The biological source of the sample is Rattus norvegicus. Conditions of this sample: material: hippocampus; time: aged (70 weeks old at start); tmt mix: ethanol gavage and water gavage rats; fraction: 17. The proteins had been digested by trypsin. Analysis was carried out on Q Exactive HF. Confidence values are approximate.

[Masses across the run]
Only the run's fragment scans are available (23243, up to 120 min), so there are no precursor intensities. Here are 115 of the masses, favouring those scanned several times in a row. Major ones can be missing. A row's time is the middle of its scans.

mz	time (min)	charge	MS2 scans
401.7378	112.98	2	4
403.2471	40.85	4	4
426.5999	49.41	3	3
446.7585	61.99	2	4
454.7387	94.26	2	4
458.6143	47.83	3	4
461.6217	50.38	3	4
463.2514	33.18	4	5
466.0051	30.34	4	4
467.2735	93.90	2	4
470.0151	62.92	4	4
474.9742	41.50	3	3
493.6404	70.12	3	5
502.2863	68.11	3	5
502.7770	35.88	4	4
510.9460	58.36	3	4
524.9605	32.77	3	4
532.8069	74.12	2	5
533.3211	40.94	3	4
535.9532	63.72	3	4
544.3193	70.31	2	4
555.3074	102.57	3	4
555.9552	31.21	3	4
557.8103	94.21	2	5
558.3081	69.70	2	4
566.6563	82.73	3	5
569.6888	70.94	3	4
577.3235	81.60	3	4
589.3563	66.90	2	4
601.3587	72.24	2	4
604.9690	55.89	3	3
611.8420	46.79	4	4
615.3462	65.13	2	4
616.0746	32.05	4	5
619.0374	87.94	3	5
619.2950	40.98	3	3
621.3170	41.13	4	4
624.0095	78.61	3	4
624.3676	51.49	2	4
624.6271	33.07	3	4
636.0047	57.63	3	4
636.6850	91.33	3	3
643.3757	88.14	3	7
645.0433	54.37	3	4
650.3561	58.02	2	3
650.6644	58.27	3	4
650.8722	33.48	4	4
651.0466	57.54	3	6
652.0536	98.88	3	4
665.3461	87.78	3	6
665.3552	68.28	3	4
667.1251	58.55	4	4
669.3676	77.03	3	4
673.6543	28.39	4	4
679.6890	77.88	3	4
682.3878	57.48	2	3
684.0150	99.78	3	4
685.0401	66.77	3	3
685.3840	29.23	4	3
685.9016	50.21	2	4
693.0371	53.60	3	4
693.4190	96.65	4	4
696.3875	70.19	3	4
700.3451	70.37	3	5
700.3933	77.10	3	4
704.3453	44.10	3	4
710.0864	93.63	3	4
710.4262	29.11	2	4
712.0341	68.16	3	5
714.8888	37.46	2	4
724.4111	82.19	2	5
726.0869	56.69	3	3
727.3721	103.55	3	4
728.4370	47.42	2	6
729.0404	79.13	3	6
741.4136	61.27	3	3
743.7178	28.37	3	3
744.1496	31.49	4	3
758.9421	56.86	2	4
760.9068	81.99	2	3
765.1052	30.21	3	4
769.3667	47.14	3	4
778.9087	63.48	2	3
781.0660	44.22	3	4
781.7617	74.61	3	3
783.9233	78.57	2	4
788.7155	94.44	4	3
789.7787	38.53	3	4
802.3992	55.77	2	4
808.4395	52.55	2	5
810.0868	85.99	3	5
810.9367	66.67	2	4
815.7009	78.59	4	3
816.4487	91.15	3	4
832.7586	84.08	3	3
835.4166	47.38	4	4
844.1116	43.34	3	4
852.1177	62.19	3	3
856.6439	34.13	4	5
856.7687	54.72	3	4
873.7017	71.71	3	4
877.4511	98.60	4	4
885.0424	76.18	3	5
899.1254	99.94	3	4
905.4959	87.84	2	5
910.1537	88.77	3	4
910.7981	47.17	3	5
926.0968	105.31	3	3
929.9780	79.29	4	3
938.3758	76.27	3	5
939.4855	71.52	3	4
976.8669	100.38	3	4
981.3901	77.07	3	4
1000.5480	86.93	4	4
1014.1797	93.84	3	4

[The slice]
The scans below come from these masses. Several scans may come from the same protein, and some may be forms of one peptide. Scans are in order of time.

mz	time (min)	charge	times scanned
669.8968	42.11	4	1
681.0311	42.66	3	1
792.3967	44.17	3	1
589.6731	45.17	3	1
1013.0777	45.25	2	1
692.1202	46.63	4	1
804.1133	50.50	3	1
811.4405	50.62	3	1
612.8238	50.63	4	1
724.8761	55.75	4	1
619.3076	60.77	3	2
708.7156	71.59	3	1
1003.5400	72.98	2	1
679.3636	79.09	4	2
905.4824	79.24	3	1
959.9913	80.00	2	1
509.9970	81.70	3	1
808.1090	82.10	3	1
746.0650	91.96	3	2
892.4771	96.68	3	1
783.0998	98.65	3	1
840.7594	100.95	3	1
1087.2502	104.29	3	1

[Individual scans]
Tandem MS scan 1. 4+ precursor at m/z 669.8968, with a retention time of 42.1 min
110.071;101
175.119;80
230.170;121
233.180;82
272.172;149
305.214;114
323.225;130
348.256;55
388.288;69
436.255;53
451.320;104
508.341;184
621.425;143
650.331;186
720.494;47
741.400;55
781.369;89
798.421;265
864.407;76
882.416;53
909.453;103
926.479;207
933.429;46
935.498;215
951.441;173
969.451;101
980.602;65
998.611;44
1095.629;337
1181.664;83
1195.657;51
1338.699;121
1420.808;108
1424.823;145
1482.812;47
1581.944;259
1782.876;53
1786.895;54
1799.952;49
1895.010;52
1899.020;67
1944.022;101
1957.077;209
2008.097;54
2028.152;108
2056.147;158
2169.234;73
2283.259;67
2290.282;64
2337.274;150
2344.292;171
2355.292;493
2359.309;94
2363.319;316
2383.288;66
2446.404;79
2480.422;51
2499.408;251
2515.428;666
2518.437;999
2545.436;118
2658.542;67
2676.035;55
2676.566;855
Explained peaks: 451.32 -> y1, 508.34 -> y2, 621.43 -> y3, 720.49 -> y4, 1581.94 -> y9, 980.60 -> b3, 1095.63 -> b4, 1957.08 -> b9, 2056.15 -> b10, 2169.23 -> b11, 2028.15 -> a10, 2676.57 -> prec, 305.21 -> tag ion
Plausible peptides:
1) (+304.21)-NK(+304.21)EN(+0.98)GK(+304.21)EENVLGK(+304.21)	probable, 95%

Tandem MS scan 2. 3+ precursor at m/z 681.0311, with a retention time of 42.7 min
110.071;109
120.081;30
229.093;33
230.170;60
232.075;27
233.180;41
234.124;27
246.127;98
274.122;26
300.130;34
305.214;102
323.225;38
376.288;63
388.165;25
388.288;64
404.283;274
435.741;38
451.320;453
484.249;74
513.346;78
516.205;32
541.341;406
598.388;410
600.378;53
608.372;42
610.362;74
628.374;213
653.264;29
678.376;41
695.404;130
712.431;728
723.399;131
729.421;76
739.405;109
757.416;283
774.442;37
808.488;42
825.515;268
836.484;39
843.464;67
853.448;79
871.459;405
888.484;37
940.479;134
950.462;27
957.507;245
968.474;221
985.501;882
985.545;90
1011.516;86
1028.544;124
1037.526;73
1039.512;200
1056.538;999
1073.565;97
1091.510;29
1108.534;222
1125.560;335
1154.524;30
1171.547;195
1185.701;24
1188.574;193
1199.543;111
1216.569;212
Explained peaks: 451.32 -> y1, 598.39 -> y2, 712.43 -> y3, 825.52 -> y4, 985.55 -> y5, 404.28 -> b1, 541.34 -> b2, 628.37 -> b3, 757.42 -> b4, 871.46 -> b5, 985.50 -> b6, 1056.54 -> b7, 1216.57 -> b8, 695.40 -> y3-NH3, 808.49 -> y4-NH3, 610.36 -> b3-H2O, 739.41 -> b4-H2O, 853.45 -> b5-H2O, 968.47 -> b6-NH3, 484.25 -> b6-H2O(2+), 1039.51 -> b7-NH3, 1199.54 -> b8-NH3, 376.29 -> a1, 513.35 -> a2, 600.38 -> a3, 729.42 -> a4, 843.46 -> a5, 957.51 -> a6, 1028.54 -> a7, 1188.57 -> a8, 229.09 -> int NN, 232.08 -> int AC(+57.02), 246.13 -> int C(+57.02)I-CO, 274.12 -> int C(+57.02)I, 300.13 -> int NNA, 388.17 -> int C(+57.02)IN, 110.07 -> imm(H), 120.08 -> imm(F), 305.21 -> tag ion
Plausible peptides:
1) (+304.21)-VHSENNAC(+57.02)INFK(+304.21)	confident, 99%

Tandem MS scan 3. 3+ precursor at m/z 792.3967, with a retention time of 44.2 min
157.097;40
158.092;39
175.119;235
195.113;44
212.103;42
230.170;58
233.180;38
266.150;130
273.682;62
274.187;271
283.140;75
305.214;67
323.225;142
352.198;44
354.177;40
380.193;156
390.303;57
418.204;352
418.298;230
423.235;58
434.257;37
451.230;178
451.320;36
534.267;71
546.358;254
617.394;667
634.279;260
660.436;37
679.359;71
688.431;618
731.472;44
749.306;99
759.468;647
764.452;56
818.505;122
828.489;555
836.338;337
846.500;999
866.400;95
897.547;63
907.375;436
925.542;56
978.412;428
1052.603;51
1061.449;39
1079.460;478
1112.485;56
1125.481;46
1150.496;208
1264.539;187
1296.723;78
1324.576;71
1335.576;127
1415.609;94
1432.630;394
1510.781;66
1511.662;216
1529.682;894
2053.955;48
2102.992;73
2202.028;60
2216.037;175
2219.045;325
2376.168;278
Explained peaks: 175.12 -> y1, 418.20 -> y4, 634.28 -> y6, 749.31 -> y7, 836.34 -> y8, 907.38 -> y9, 978.41 -> y10, 1079.46 -> y11, 1150.50 -> y12, 1264.54 -> y13, 1335.58 -> y14, 1432.63 -> y15, 1529.68 -> y16, 418.30 -> b1, 546.36 -> b2, 617.39 -> b3, 688.43 -> b4, 759.47 -> b5, 846.50 -> b6, 1296.72 -> b11, 158.09 -> y1-NH3, 1061.45 -> y11-H2O, 1415.61 -> y15-NH3, 1511.66 -> y16-H2O, 828.49 -> b6-H2O, 925.54 -> b7-H2O, 390.30 -> a1, 660.44 -> a4, 731.47 -> a5, 818.51 -> a6, 195.11 -> int PP, 266.15 -> int PPA, 283.14 -> int PAN, 354.18 -> int PANA, 380.19 -> int PPAN, 451.23 -> int PPANA, 305.21 -> tag ion
Plausible peptides:
1) (+304.21)-IQAAASPPANATAASDTN(+0.98)AGDR	confident, 99%

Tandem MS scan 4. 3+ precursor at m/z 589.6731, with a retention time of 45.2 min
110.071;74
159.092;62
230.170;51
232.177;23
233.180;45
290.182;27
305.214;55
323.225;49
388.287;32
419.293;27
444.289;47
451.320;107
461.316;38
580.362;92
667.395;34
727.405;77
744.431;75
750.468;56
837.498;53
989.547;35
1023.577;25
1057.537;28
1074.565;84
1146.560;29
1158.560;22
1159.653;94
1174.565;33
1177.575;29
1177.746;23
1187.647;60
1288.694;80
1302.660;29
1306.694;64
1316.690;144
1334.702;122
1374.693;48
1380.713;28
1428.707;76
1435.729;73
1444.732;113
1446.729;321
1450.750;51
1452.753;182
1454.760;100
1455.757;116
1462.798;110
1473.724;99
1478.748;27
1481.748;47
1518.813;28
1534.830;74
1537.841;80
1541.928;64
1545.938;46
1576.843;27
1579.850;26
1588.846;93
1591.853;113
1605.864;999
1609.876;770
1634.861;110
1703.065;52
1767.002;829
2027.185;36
Explained peaks: 451.32 -> y1, 580.36 -> y2, 750.47 -> y4, 837.50 -> y5, 1023.58 -> y6, 1306.69 -> y9, 461.32 -> b1, 744.43 -> b4, 1074.57 -> b7, 1187.65 -> b8, 1316.69 -> b9, 1288.69 -> y9-H2O, 727.41 -> b4-NH3, 1057.54 -> b7-NH3, 1159.65 -> a8, 1767.00 -> prec, 159.09 -> imm(W), 305.21 -> tag ion
Plausible peptides:
1) (+304.21)-RPGEWSGLEK(+304.21)	confident, 99%

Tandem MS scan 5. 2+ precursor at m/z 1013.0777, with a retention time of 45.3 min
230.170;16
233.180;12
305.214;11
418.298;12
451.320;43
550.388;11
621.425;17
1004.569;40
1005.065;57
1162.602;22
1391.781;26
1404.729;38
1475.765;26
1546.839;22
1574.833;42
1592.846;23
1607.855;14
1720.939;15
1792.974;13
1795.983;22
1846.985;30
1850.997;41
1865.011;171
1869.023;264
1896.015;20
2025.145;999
Explained peaks: 451.32 -> y1, 550.39 -> y2, 621.43 -> y3, 1391.78 -> y9, 1607.86 -> y11, 418.30 -> b1, 1162.60 -> b7, 1404.73 -> b9, 1475.77 -> b10, 1574.83 -> b11, 1546.84 -> a11, 1004.57 -> prec-NH3(2+), 2025.15 -> prec, 305.21 -> tag ion, 1005.07 -> prec-NH3(2+) 13C
Plausible peptides:
1) (+304.21)-ISENREEIEAVK(+304.21)	probable, 90%

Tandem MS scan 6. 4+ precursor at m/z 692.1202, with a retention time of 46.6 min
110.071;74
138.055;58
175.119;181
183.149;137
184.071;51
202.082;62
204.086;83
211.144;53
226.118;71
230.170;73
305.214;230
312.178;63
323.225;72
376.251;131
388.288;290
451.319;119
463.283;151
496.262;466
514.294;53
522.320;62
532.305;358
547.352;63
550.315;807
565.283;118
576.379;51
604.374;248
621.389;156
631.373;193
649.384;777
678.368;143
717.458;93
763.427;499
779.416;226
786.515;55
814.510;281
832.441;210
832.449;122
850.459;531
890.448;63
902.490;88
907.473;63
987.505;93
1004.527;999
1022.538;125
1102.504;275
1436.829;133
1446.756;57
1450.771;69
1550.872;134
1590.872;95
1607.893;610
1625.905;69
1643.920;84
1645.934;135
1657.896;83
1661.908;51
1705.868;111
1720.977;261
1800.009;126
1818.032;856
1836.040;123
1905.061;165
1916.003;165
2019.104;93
Explained peaks: 175.12 -> y1, 312.18 -> y2, 496.26 -> y4, 1102.50 -> y9, 1705.87 -> y12, 1916.00 -> y14, 376.25 -> b1, 463.28 -> b2, 550.32 -> b3, 649.38 -> b4, 763.43 -> b5, 850.46 -> b6, 565.28 -> y5-H3PO4, 678.37 -> y6-H3PO4, 779.42 -> y7-H3PO4, 907.47 -> y8-H3PO4, 1004.53 -> y9-H3PO4, 1436.83 -> y10-H3PO4, 1550.87 -> y11-H3PO4, 1607.89 -> y12-H3PO4, 1720.98 -> y13-H3PO4, 1818.03 -> y14-H3PO4, 1905.06 -> y15-H3PO4, 2019.10 -> y16-H3PO4, 532.31 -> b3-H2O, 631.37 -> b4-H2O, 832.45 -> b6-H2O, 522.32 -> a3, 621.39 -> a4, 183.15 -> int PL-CO, 184.07 -> int NS-H2O, 202.08 -> int NS, 211.14 -> int PL, 226.12 -> int PQ, 547.35 -> int NK(+304.21), 604.37 -> int GNK(+304.21), 717.46 -> int LGNK(+304.21), 814.51 -> int PLGNK(+304.21), 110.07 -> imm(H), 305.21 -> tag ion
Plausible peptides:
1) (+304.21)-ASSVNSPLGNK(+304.21)PQTLS(+79.97)PSHR	confident, 99%

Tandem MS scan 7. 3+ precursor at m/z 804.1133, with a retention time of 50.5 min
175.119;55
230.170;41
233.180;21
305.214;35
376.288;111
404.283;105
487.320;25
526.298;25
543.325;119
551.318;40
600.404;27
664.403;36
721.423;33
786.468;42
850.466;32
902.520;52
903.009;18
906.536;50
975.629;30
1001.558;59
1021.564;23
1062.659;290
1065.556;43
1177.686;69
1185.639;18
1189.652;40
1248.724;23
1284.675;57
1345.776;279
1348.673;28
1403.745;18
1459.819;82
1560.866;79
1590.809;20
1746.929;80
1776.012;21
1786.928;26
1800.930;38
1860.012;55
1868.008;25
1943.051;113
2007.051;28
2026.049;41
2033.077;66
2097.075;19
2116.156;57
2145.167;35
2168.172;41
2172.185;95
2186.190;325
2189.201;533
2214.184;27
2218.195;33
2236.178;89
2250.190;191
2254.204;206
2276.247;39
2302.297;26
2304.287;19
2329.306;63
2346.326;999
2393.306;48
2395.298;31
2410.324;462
Explained peaks: 175.12 -> y1, 543.33 -> y5, 975.63 -> y6, 1062.66 -> y7, 1177.69 -> y8, 1248.72 -> y9, 1345.78 -> y10, 1459.82 -> y11, 1560.87 -> y12, 1746.93 -> y14, 1860.01 -> y15, 2007.05 -> y16, 404.28 -> b1, 551.32 -> b2, 664.40 -> b3, 721.42 -> b4, 850.47 -> b5, 1065.56 -> b7, 1348.67 -> b10, 1868.01 -> b12, 526.30 -> y5-NH3, 1943.05 -> y16-CH4SO, 487.32 -> b2-CH4SO, 600.40 -> b3-CH4SO, 786.47 -> b5-CH4SO, 1001.56 -> b7-CH4SO, 1284.68 -> b10-CH4SO, 2218.20 -> b16-H2O, 376.29 -> a1, 2410.32 -> prec, 305.21 -> tag ion
Plausible peptides:
1) (+304.21)-VM(+15.99)LGETNPADSK(+304.21)PGTIR	confident, 99%

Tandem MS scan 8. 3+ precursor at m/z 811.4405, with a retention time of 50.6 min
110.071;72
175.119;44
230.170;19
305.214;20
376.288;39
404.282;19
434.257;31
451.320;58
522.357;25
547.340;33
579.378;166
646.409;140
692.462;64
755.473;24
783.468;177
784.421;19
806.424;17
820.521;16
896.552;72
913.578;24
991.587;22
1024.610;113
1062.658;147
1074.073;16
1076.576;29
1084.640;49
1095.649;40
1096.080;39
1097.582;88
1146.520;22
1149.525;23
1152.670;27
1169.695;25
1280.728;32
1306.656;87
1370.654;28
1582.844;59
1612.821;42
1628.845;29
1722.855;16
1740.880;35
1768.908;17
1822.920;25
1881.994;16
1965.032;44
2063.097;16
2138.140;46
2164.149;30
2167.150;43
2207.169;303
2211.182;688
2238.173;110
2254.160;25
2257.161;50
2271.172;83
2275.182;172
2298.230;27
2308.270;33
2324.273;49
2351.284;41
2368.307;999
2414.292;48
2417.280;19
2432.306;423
Explained peaks: 175.12 -> y1, 1062.66 -> y7, 1768.91 -> y14, 1881.99 -> y15, 404.28 -> b1, 1370.65 -> b10, 1965.03 -> y16-CH4SO, 1306.66 -> b10-CH4SO, 376.29 -> a1, 2432.31 -> prec, 305.21 -> tag ion
Plausible peptides:
1) (+304.21)-VM(+15.99)LGETNPADSK(+304.21)PGTIR + a sodium ion in place of a proton (+21.982 Da) (site open)	possible, 40%

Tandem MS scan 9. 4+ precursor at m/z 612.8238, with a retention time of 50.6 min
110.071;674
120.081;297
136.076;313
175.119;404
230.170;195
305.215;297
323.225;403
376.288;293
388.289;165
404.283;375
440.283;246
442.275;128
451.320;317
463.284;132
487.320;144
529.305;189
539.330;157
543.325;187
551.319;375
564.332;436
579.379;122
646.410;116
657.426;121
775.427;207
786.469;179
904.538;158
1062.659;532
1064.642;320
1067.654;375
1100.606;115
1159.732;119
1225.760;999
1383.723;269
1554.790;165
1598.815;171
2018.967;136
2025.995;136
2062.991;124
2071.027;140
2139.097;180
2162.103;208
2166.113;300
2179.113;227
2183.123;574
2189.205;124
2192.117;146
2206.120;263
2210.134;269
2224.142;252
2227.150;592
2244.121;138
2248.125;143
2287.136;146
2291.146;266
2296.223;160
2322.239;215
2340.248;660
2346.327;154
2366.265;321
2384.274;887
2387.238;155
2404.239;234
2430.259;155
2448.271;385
Explained peaks: 175.12 -> y1, 543.33 -> y5, 1062.66 -> y7, 1383.72 -> y10, 1598.82 -> y12, 404.28 -> b1, 551.32 -> b2, 487.32 -> b2-CH4SO, 657.43 -> b4-CH4SO, 786.47 -> b5-CH4SO, 376.29 -> a1, 2448.27 -> prec, 305.22 -> tag ion
Plausible peptides:
1) (+304.21)-VM(+15.99)LGETNPADSK(+304.21)PGTIR with a calcium ion in place of two protons (+37.947 Da) (unlocalised)	possible, 40%

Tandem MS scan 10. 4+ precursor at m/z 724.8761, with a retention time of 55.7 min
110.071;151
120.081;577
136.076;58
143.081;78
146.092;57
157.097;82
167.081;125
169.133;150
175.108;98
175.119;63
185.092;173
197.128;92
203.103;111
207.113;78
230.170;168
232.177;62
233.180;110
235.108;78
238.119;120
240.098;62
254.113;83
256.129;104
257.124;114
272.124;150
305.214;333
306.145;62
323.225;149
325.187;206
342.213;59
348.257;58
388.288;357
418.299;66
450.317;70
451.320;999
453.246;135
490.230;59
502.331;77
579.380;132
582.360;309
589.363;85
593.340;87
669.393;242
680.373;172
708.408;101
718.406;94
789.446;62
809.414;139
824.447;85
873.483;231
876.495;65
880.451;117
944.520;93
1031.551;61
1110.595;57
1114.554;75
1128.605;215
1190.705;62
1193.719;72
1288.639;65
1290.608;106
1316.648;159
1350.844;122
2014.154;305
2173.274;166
Explained peaks: 451.32 -> y1, 582.36 -> y2, 669.39 -> y3, 873.48 -> y5, 944.52 -> y6, 1031.55 -> y7, 1128.61 -> y8, 203.10 -> b2, 1316.65 -> b9, 1114.55 -> b18(2+), 708.41 -> y4-H2O, 1110.60 -> y8-H2O, 185.09 -> b2-H2O, 272.12 -> b3-H2O, 490.23 -> b5-H2O, 175.11 -> a2, 169.13 -> int PV-CO, 197.13 -> int PV, 207.11 -> int SF-CO, 235.11 -> int SF, 238.12 -> int PSA-H2O, 256.13 -> int PSA, 257.12 -> int QQ, 306.15 -> int SFA, 325.19 -> int PVQ, 453.25 -> int PVQQ, 593.34 -> int C(+57.02)K(+304.21), 680.37 -> int SC(+57.02)K(+304.21), 809.41 -> int ESC(+57.02)K(+304.21), 120.08 -> imm(F), 305.21 -> tag ion
Plausible peptides:
1) TTSFAESC(+57.02)K(+304.21)PVQQPSAFGSMK(+304.21)	probable, 90%

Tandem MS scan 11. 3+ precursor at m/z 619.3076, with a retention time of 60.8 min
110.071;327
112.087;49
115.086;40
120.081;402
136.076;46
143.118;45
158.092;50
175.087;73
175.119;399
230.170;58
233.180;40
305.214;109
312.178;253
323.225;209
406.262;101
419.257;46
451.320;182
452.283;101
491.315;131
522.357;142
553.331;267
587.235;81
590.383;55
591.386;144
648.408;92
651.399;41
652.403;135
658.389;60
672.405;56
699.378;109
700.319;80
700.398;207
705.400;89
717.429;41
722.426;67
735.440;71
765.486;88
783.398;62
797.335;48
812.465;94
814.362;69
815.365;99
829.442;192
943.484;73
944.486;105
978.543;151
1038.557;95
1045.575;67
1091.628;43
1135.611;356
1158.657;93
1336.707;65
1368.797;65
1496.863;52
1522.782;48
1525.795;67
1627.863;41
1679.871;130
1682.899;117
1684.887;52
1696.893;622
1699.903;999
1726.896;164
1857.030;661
Explained peaks: 175.12 -> y1, 312.18 -> y2, 587.24 -> y4, 700.32 -> y5, 814.36 -> y6, 406.26 -> b1, 553.33 -> b2, 700.40 -> b3, 829.44 -> b4, 943.48 -> b5, 158.09 -> y1-NH3, 797.34 -> y6-NH3, 672.41 -> a3, 110.07 -> imm(H), 112.09 -> imm(R-NH3), 120.08 -> imm(F), 305.21 -> tag ion
Plausible peptides:
1) (+304.21)-TFFENVNLC(+57.02)DHR	confident, 99%

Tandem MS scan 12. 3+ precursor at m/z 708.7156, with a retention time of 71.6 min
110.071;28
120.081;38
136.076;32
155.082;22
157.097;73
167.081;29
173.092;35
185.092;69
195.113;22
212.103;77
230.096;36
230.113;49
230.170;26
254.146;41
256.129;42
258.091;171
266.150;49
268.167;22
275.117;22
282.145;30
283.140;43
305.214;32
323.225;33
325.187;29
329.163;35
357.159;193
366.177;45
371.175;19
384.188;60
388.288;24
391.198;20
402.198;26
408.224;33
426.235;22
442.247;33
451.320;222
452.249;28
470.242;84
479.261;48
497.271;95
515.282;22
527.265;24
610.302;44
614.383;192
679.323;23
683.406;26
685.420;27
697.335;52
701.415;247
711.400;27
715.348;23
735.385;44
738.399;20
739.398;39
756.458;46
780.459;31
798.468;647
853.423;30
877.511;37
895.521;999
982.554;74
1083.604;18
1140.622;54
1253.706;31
Explained peaks: 451.32 -> y1, 614.38 -> y2, 701.42 -> y3, 798.47 -> y4, 895.52 -> y5, 982.55 -> y6, 1083.60 -> y7, 1140.62 -> y8, 1253.71 -> y9, 230.11 -> b3, 402.20 -> b5, 515.28 -> b6, 683.41 -> y3-H2O, 780.46 -> y4-H2O, 877.51 -> y5-H2O, 212.10 -> b3-H2O, 283.14 -> b4-H2O, 384.19 -> b5-H2O, 497.27 -> b6-H2O, 853.42 -> b9-H2O, 155.08 -> int AT-H2O, 157.10 -> int SP-CO, 167.08 -> int SP-H2O, 173.09 -> int AT, 185.09 -> int SP, 195.11 -> int PP, 230.10 -> int PC(+57.02)-CO, 258.09 -> int PC(+57.02), 282.15 -> int SPP, 357.16 -> int PC(+57.02)V, 371.18 -> int LPC(+57.02), 470.24 -> int LPC(+57.02)V, 527.27 -> int PC(+57.02)VLG, 136.08 -> imm(Y), 305.21 -> tag ion
Plausible peptides:
1) GATATLPC(+57.02)VLGTSPPSYK(+304.21)	confident, 99%

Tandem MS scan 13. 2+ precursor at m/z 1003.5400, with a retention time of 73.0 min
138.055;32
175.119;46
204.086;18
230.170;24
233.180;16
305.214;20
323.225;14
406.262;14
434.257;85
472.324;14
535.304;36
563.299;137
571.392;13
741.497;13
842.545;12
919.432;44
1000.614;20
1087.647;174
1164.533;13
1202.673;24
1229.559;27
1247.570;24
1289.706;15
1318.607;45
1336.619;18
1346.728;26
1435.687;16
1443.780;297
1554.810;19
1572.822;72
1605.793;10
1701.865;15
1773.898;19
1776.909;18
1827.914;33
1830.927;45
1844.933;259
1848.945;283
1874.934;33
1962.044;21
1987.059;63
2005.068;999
Explained peaks: 175.12 -> y1, 472.32 -> y4, 571.39 -> y5, 741.50 -> y7, 842.55 -> y8, 1000.61 -> y10, 1087.65 -> y11, 1202.67 -> y12, 1289.71 -> y13, 1346.73 -> y14, 1443.78 -> y15, 1572.82 -> y16, 434.26 -> b1, 563.30 -> b2, 919.43 -> b6, 1164.53 -> b9, 1336.62 -> b11, 1435.69 -> b12, 1605.79 -> b14, 1554.81 -> y16-H2O, 1247.57 -> b10-H2O, 1318.61 -> b11-H2O, 406.26 -> a1, 535.30 -> a2, 305.21 -> tag ion
Plausible peptides:
1) (+304.21)-EEPGSDSGTTAVVALIR	confident, 99%

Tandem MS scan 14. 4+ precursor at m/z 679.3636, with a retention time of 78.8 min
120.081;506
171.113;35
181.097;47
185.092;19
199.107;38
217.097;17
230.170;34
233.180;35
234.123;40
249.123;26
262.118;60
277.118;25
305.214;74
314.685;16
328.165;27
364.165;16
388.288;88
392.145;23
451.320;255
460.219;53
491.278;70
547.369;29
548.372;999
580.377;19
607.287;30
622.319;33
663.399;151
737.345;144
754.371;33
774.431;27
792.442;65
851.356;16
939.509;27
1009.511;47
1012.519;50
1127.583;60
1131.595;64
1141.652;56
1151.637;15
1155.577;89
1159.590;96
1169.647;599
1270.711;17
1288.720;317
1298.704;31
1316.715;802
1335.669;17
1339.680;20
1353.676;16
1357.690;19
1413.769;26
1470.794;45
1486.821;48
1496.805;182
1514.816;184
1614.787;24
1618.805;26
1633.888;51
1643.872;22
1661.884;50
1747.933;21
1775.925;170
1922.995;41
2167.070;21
Explained peaks: 451.32 -> y1, 548.37 -> y2, 663.40 -> y3, 792.44 -> y4, 939.51 -> y5, 491.28 -> b2, 622.32 -> b3, 737.35 -> b4, 1169.65 -> b5, 1316.72 -> b6, 1413.77 -> b7, 1514.82 -> b8, 1661.88 -> b9, 1775.93 -> b10, 1923.00 -> b11, 2167.07 -> b13, 774.43 -> y4-H2O, 1151.64 -> b5-H2O, 1298.70 -> b6-H2O, 1496.81 -> b8-H2O, 1643.87 -> b9-H2O, 1141.65 -> a5, 1288.72 -> a6, 1486.82 -> a8, 1633.89 -> a9, 1747.93 -> a10, 171.11 -> int PT-CO, 181.10 -> int PT-H2O, 199.11 -> int PT, 234.12 -> int FN-CO, 249.12 -> int TF, 262.12 -> int FN, 277.12 -> int FE, 392.15 -> int FED, 460.22 -> int PTFN, 580.38 -> int K(+304.21)F, 607.29 -> int PTFNF, 120.08 -> imm(F), 305.21 -> tag ion
Plausible peptides:
1) (+304.21)-GEMDK(+304.21)FPTFNFEDPK(+304.21)	confident, 99%

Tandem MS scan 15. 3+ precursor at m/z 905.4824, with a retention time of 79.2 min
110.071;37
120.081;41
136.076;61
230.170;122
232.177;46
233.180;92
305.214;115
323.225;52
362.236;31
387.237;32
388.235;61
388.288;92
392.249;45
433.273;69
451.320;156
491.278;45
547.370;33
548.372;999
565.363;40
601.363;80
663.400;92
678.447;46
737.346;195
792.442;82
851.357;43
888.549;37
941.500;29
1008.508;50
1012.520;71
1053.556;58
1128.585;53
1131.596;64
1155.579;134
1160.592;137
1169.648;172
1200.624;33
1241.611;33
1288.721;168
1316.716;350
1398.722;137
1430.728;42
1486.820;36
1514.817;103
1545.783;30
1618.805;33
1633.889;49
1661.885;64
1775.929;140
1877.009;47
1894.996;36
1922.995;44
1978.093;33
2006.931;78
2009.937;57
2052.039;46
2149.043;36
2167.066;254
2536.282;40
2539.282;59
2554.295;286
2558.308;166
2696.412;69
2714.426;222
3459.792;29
Same neutral mass as scan 14, at another charge and at about the same time. The peaks in common include that scan's b9, b10, b11, b13, y1, y2, y3 and y4.
Explained peaks: 451.32 -> y1, 548.37 -> y2, 663.40 -> y3, 792.44 -> y4, 1053.56 -> y6, 1200.62 -> y7, 1398.72 -> y9, 1545.78 -> y10, 1978.09 -> y11, 362.24 -> b1, 491.28 -> b2, 737.35 -> b4, 1169.65 -> b5, 1316.72 -> b6, 1514.82 -> b8, 1661.89 -> b9, 1775.93 -> b10, 1923.00 -> b11, 2052.04 -> b12, 2167.07 -> b13, 2149.04 -> b13-H2O, 1288.72 -> a6, 1486.82 -> a8, 1633.89 -> a9, 1895.00 -> a11, 2714.43 -> prec, 120.08 -> imm(F), 305.21 -> tag ion
Plausible peptides:
1) (+304.21)-GEMDK(+304.21)FPTFNFEDPK(+304.21)	confident, 99%

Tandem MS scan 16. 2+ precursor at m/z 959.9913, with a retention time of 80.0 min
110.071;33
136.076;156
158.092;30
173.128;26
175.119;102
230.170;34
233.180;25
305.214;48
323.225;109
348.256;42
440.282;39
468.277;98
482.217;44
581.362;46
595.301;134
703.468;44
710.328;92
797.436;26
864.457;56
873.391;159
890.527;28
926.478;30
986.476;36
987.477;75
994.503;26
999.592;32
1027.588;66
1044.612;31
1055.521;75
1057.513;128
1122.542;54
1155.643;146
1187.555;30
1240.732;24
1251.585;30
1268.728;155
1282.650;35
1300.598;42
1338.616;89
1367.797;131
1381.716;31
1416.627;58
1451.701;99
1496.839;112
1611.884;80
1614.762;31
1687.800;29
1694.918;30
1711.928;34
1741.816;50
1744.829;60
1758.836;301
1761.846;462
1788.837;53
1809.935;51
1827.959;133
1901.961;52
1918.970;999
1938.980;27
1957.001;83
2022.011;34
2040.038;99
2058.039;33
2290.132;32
Explained peaks: 175.12 -> y1, 864.46 -> y7, 1122.54 -> y9, 1251.59 -> y10, 1338.62 -> y11, 1451.70 -> y12, 468.28 -> b1, 581.36 -> b2, 797.44 -> b4, 926.48 -> b5, 1055.52 -> b6, 1282.65 -> b8, 1381.72 -> b9, 158.09 -> y1-NH3, 440.28 -> a1, 1918.97 -> prec, 136.08 -> imm(Y), 305.21 -> tag ion
Plausible peptides:
1) (+304.21)-YLSEEELNVFSER	confident, 99%

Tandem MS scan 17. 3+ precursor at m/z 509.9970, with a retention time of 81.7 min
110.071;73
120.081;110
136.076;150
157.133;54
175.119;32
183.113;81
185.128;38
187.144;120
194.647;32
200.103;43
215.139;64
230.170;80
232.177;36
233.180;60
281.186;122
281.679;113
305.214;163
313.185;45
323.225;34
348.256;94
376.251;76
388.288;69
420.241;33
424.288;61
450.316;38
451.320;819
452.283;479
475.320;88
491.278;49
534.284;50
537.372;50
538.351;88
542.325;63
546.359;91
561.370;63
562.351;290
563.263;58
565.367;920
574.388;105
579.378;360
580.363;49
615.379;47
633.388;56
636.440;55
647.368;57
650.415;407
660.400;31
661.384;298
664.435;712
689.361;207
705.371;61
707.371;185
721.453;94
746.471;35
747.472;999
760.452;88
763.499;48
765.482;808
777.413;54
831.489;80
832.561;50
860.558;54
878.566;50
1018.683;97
Explained peaks: 451.32 -> y1, 579.38 -> y2, 650.42 -> y3, 763.50 -> y4, 452.28 -> b1, 565.37 -> b2, 664.44 -> b3, 765.48 -> b4, 878.57 -> b5, 561.37 -> y2-H2O, 562.35 -> y2-NH3, 281.68 -> y2-NH3(2+), 633.39 -> y3-NH3, 746.47 -> y4-NH3, 747.47 -> b4-H2O, 860.56 -> b5-H2O, 424.29 -> a1, 537.37 -> a2, 636.44 -> a3, 157.13 -> int LA-CO, 185.13 -> int LA, 187.14 -> int TL-CO, 200.10 -> int AQ, 215.14 -> int TL, 313.19 -> int LAQ, 120.08 -> imm(F), 305.21 -> tag ion
Plausible peptides:
1) (+304.21)-FLVTLAQK(+304.21)	confident, 99%

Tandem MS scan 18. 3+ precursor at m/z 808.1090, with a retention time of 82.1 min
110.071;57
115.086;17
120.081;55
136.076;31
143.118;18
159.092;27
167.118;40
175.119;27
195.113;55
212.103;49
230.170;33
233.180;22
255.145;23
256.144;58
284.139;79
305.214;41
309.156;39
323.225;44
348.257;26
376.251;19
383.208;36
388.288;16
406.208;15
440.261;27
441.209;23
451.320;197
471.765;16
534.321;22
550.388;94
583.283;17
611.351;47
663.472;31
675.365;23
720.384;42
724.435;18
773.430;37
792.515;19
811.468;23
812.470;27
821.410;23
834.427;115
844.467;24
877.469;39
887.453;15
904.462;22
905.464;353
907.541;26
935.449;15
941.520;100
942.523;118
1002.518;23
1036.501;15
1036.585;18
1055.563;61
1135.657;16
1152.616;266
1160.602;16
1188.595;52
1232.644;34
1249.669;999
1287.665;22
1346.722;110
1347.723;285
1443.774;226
Explained peaks: 451.32 -> y1, 550.39 -> y2, 663.47 -> y3, 792.52 -> y4, 907.54 -> y5, 1036.59 -> y6, 1135.66 -> y7, 376.25 -> b1, 534.32 -> b3, 720.38 -> b5, 834.43 -> b6, 905.46 -> b7, 1002.52 -> b8, 1188.60 -> b9, 1287.67 -> b10, 887.45 -> b7-H2O, 348.26 -> a1, 877.47 -> a7, 1160.60 -> a9, 383.21 -> int PWV, 159.09 -> imm(W), 305.21 -> tag ion
Plausible peptides:
1) (+304.21)-AGTGENAPWVVEDELVK(+304.21)	confident, 99%

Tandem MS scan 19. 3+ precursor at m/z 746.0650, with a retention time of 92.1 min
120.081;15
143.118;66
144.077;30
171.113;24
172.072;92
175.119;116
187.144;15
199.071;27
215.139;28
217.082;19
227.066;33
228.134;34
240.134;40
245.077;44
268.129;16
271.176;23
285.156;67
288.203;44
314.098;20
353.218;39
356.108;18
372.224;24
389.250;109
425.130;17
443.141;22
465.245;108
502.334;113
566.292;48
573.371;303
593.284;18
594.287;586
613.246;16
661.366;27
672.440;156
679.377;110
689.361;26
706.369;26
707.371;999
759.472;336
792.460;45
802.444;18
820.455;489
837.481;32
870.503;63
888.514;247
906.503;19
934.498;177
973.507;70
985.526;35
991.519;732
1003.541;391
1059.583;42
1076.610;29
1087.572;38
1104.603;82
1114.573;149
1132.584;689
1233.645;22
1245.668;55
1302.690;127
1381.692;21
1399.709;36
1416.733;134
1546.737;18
Explained peaks: 175.12 -> y1, 288.20 -> y2, 389.25 -> y3, 502.33 -> y4, 573.37 -> y5, 672.44 -> y6, 759.47 -> y7, 888.51 -> y8, 1003.54 -> y9, 1132.58 -> y10, 1245.67 -> y11, 1302.69 -> y12, 1416.73 -> y13, 465.25 -> b1, 594.29 -> b2, 707.37 -> b3, 820.46 -> b4, 934.50 -> b5, 991.52 -> b6, 1104.60 -> b7, 1233.65 -> b8, 271.18 -> y2-NH3, 372.22 -> y3-NH3, 870.50 -> y8-H2O, 985.53 -> y9-H2O, 1114.57 -> y10-H2O, 1399.71 -> y13-NH3, 689.36 -> b3-H2O, 802.44 -> b4-H2O, 973.51 -> b6-H2O, 1087.57 -> b7-NH3, 1546.74 -> b11-H2O, 566.29 -> a2, 679.38 -> a3, 792.46 -> a4, 906.50 -> a5, 1076.61 -> a7, 143.12 -> int GI-CO, 144.08 -> int NG-CO, 171.11 -> int GI, 172.07 -> int NG, 187.14 -> int LT-CO, 199.07 -> int ES-H2O, 215.14 -> int LT, 217.08 -> int ES, 227.07 -> int ED-H2O, 228.13 -> int IN, 245.08 -> int ED, 285.16 -> int ING
Plausible peptides:
1) (+304.21)-C(+57.02)ELINGIEDESVALTLR	confident, 99%

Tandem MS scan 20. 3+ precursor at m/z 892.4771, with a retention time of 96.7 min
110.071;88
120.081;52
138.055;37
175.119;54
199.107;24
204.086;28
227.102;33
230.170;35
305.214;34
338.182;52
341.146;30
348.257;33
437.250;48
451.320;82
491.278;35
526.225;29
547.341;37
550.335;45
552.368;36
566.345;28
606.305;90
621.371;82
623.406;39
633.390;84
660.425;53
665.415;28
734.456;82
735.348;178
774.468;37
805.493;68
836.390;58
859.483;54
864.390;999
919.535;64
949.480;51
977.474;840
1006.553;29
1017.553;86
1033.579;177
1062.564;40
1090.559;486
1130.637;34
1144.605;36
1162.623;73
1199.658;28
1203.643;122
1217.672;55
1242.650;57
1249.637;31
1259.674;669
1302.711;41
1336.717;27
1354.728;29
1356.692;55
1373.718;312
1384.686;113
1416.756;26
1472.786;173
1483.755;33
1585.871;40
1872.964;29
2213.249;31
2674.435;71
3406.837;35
Explained peaks: 175.12 -> y1, 338.18 -> y2, 437.25 -> y3, 550.34 -> y4, 621.37 -> y5, 734.46 -> y6, 805.49 -> y7, 919.54 -> y8, 1033.58 -> y9, 1162.62 -> y10, 1259.67 -> y11, 1373.72 -> y12, 1472.79 -> y13, 1585.87 -> y14, 491.28 -> b2, 606.31 -> b3, 735.35 -> b4, 864.39 -> b5, 977.47 -> b6, 1090.56 -> b7, 1203.64 -> b8, 1302.71 -> b9, 1416.76 -> b10, 1144.61 -> y10-H2O, 1242.65 -> y11-NH3, 1356.69 -> y12-NH3, 836.39 -> a5, 949.48 -> a6, 1062.56 -> a7, 199.11 -> int PE-CO, 227.10 -> int PE, 341.15 -> int NPE, 526.23 -> int PENNA, 305.21 -> tag ion
Plausible peptides:
1) (+304.21)-GEDEELLIVNPENNALALVYR	confident, 99%
Another precursor seems to contribute: (+304.21)-ELINNELSHFLEEIK(+304.21)EQEVVDK(+304.21) (4+), giving 451.32 -> y1, 547.34 -> b2, 566.35 -> y2, 660.43 -> b3, 665.42 -> y3, 774.47 -> b4, 1017.55 -> b6, 1130.64 -> b7, 1217.67 -> b8, 1354.73 -> b9, 1872.96 -> b13

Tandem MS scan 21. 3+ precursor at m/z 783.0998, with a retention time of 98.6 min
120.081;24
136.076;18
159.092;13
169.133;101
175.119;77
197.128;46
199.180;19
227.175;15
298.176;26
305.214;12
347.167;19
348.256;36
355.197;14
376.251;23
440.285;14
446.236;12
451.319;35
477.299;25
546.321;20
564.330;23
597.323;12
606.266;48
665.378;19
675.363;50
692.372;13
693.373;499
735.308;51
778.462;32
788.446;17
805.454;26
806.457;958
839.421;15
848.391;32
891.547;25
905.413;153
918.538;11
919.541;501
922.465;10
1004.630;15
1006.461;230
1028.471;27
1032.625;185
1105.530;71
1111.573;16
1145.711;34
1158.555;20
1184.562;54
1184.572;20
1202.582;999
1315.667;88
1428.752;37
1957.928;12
Explained peaks: 175.12 -> y1, 347.17 -> y3, 446.24 -> y4, 606.27 -> y5, 735.31 -> y6, 848.39 -> y7, 905.41 -> y8, 1006.46 -> y9, 1105.53 -> y10, 1202.58 -> y11, 1315.67 -> y12, 1428.75 -> y13, 376.25 -> b1, 477.30 -> b2, 564.33 -> b3, 693.37 -> b4, 806.46 -> b5, 919.54 -> b6, 1032.63 -> b7, 1145.71 -> b8, 1184.57 -> y11-H2O, 546.32 -> b3-H2O, 675.36 -> b4-H2O, 788.45 -> b5-H2O, 348.26 -> a1, 665.38 -> a4, 778.46 -> a5, 891.55 -> a6, 1004.63 -> a7, 169.13 -> int PV-CO, 197.13 -> int PV, 199.18 -> int LI-CO, 227.18 -> int LI, 298.18 -> int PVT, 355.20 -> int PVTG, 597.32 -> int PVTGLE, 305.21 -> tag ion
Plausible peptides:
1) (+304.21)-ATSELILLPVTGLEC(+57.02)VGDR	confident, 99%

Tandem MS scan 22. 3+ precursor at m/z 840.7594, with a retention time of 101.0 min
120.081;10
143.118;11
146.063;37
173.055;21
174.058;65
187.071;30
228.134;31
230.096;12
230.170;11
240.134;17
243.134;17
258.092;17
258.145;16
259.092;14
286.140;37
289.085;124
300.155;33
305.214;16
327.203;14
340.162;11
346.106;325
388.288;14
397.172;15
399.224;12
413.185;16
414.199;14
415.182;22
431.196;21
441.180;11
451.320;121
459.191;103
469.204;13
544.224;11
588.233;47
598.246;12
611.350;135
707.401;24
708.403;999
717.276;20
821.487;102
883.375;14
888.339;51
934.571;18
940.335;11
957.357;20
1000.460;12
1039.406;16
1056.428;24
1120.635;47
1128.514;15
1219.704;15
Explained peaks: 451.32 -> y1, 611.35 -> y2, 708.40 -> y3, 821.49 -> y4, 934.57 -> y5, 1120.64 -> y7, 1219.70 -> y8, 174.06 -> b1, 289.09 -> b2, 346.11 -> b3, 459.19 -> b4, 588.23 -> b5, 717.28 -> b6, 888.34 -> b8, 441.18 -> b4-H2O, 957.36 -> b9-H2O, 1056.43 -> b10-H2O, 146.06 -> a1, 431.20 -> a4, 173.06 -> int DG, 187.07 -> int GE, 228.13 -> int VQ, 230.10 -> int PC(+57.02)-CO, 243.13 -> int LE, 258.09 -> int PC(+57.02), 259.09 -> int EE, 286.14 -> int DGL, 300.16 -> int GLE, 327.20 -> int VVQ, 399.22 -> int VGEL, 414.20 -> int QVGE, 415.18 -> int DGLE, 305.21 -> tag ion
Plausible peptides:
1) (+42.01)-MDGLEENGSVVQVGELLPC(+57.02)K(+304.21)	confident, 99%

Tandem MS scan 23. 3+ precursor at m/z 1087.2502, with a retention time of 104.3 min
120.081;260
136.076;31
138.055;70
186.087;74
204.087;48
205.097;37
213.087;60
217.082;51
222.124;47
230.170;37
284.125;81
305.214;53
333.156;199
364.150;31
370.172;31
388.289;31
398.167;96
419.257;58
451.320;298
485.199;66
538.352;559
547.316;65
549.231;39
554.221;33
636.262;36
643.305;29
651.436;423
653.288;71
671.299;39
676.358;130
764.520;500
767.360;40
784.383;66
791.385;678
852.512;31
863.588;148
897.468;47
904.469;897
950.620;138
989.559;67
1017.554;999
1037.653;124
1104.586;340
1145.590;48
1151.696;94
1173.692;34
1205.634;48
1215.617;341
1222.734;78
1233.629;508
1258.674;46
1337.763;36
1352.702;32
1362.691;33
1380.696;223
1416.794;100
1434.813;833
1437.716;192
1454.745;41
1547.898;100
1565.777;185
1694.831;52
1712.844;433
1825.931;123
Explained peaks: 451.32 -> y1, 538.35 -> y2, 651.44 -> y3, 764.52 -> y4, 863.59 -> y5, 950.62 -> y6, 1037.65 -> y7, 1151.70 -> y8, 1222.73 -> y9, 1337.76 -> y10, 1434.81 -> y11, 1547.90 -> y12, 419.26 -> b1, 547.32 -> b2, 676.36 -> b3, 791.39 -> b4, 904.47 -> b5, 1017.55 -> b6, 1104.59 -> b7, 1233.63 -> b8, 1380.70 -> b9, 1437.72 -> b10, 1565.78 -> b11, 1712.84 -> b12, 1825.93 -> b13, 1416.79 -> y11-H2O, 1215.62 -> b8-H2O, 1362.69 -> b9-H2O, 1694.83 -> b12-H2O, 989.56 -> a6, 1205.63 -> a8, 1352.70 -> a9, 186.09 -> int GQ, 205.10 -> int FG, 213.09 -> int PD, 217.08 -> int SE, 284.13 -> int PDA, 333.16 -> int FGQ, 364.15 -> int SEF, 398.17 -> int PDAN, 485.20 -> int PDANS, 120.08 -> imm(F), 305.21 -> tag ion
Plausible peptides:
1) (+304.21)-NQEDLLSEFGQFLPDANSSVLLSK(+304.21)	confident, 99%

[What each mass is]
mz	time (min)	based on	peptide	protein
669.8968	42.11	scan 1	(+304.21)-NK(+304.21)EN(+0.98)GK(+304.21)EENVLGK(+304.21)	Baz1b
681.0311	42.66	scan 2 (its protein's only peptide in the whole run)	(+304.21)-VHSENNAC(+57.02)INFK(+304.21)	Cdk14 (rests on one peptide)
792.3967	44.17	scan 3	(+304.21)-IQAAASPPANATAASDTN(+0.98)AGDR	Gsk3b
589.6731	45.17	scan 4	(+304.21)-RPGEWSGLEK(+304.21)	Usp24
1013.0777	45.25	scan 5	(+304.21)-ISENREEIEAVK(+304.21)	Gda
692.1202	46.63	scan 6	(+304.21)-ASSVNSPLGNK(+304.21)PQTLS(+79.97)PSHR	Zc2hc1a
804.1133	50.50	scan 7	(+304.21)-VM(+15.99)LGETNPADSK(+304.21)PGTIR	Nme2 (or a close relative)
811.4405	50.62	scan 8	(+304.21)-VM(+15.99)LGETNPADSK(+304.21)PGTIR, carrying a sodium ion in place of a proton (+21.982 Da) at an undetermined site (only a guess)	Nme2 (or a close relative), if the peptide is right
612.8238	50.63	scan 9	(+304.21)-VM(+15.99)LGETNPADSK(+304.21)PGTIR plus a calcium ion in place of two protons (+37.947 Da), site not determined (only a guess)	Nme2 (or a close relative), if the peptide is right
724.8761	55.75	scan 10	TTSFAESC(+57.02)K(+304.21)PVQQPSAFGSMK(+304.21)	Gsk3b
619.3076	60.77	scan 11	(+304.21)-TFFENVNLC(+57.02)DHR	Usp24
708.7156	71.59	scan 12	GATATLPC(+57.02)VLGTSPPSYK(+304.21)	Hapln2
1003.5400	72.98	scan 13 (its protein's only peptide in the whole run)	(+304.21)-EEPGSDSGTTAVVALIR	Ppm1g (rests on one peptide)
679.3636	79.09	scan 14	(+304.21)-GEMDK(+304.21)FPTFNFEDPK(+304.21)	Atp5pf
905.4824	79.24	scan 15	(+304.21)-GEMDK(+304.21)FPTFNFEDPK(+304.21)	Atp5pf
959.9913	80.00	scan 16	(+304.21)-YLSEEELNVFSER	Gda
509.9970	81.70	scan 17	(+304.21)-FLVTLAQK(+304.21)	Usp24
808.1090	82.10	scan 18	(+304.21)-AGTGENAPWVVEDELVK(+304.21)	Baz1b
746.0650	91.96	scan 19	(+304.21)-C(+57.02)ELINGIEDESVALTLR	Hapln2
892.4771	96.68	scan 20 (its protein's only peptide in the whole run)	(+304.21)-GEDEELLIVNPENNALALVYR	Ogfod1 (rests on one peptide)
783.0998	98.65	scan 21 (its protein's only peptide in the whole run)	(+304.21)-ATSELILLPVTGLEC(+57.02)VGDR	Wdr6 (rests on one peptide)
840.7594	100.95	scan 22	(+42.01)-MDGLEENGSVVQVGELLPC(+57.02)K(+304.21)	Zc2hc1a
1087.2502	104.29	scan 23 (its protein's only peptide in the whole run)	(+304.21)-NQEDLLSEFGQFLPDANSSVLLSK(+304.21)	Sin3a (rests on one peptide)

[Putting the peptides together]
- Scans 1 and 18: 2 peptides of Tyrosine-protein kinase BAZ1B (Baz1b, A6J0E2). These scans cover residues 263-279 and 803-815 of its 1476 residues.
- Scans 3 and 10: 2 peptides of Glycogen synthase kinase-3 beta (Gsk3b, P18266). These scans cover residues 7-27 and 384-405 of its 420 residues.
- Scans 4, 11 and 17: 3 peptides of ubiquitinyl hydrolase 1 (Usp24, A0A8I6A2B7). These scans cover residues 601-610, 811-822 and 2519-2526 of its 2637 residues.
- Scans 5 and 16: 2 peptides of Guanine deaminase (Gda, Q9WTT6). These scans cover residues 241-252 and 282-294 of its 454 residues.
- Scans 6 and 22: 2 peptides of Zinc finger C2HC domain-containing protein 1A (Zc2hc1a, A0A8I6GA23). These scans cover residues 1-20 and 207-226 of its 363 residues.
- Scans 12 and 19: 2 peptides of Hyaluronan and proteoglycan link protein 2 (Hapln2, Q9ESM2). These scans cover residues 51-68 and 129-145 of its 341 residues.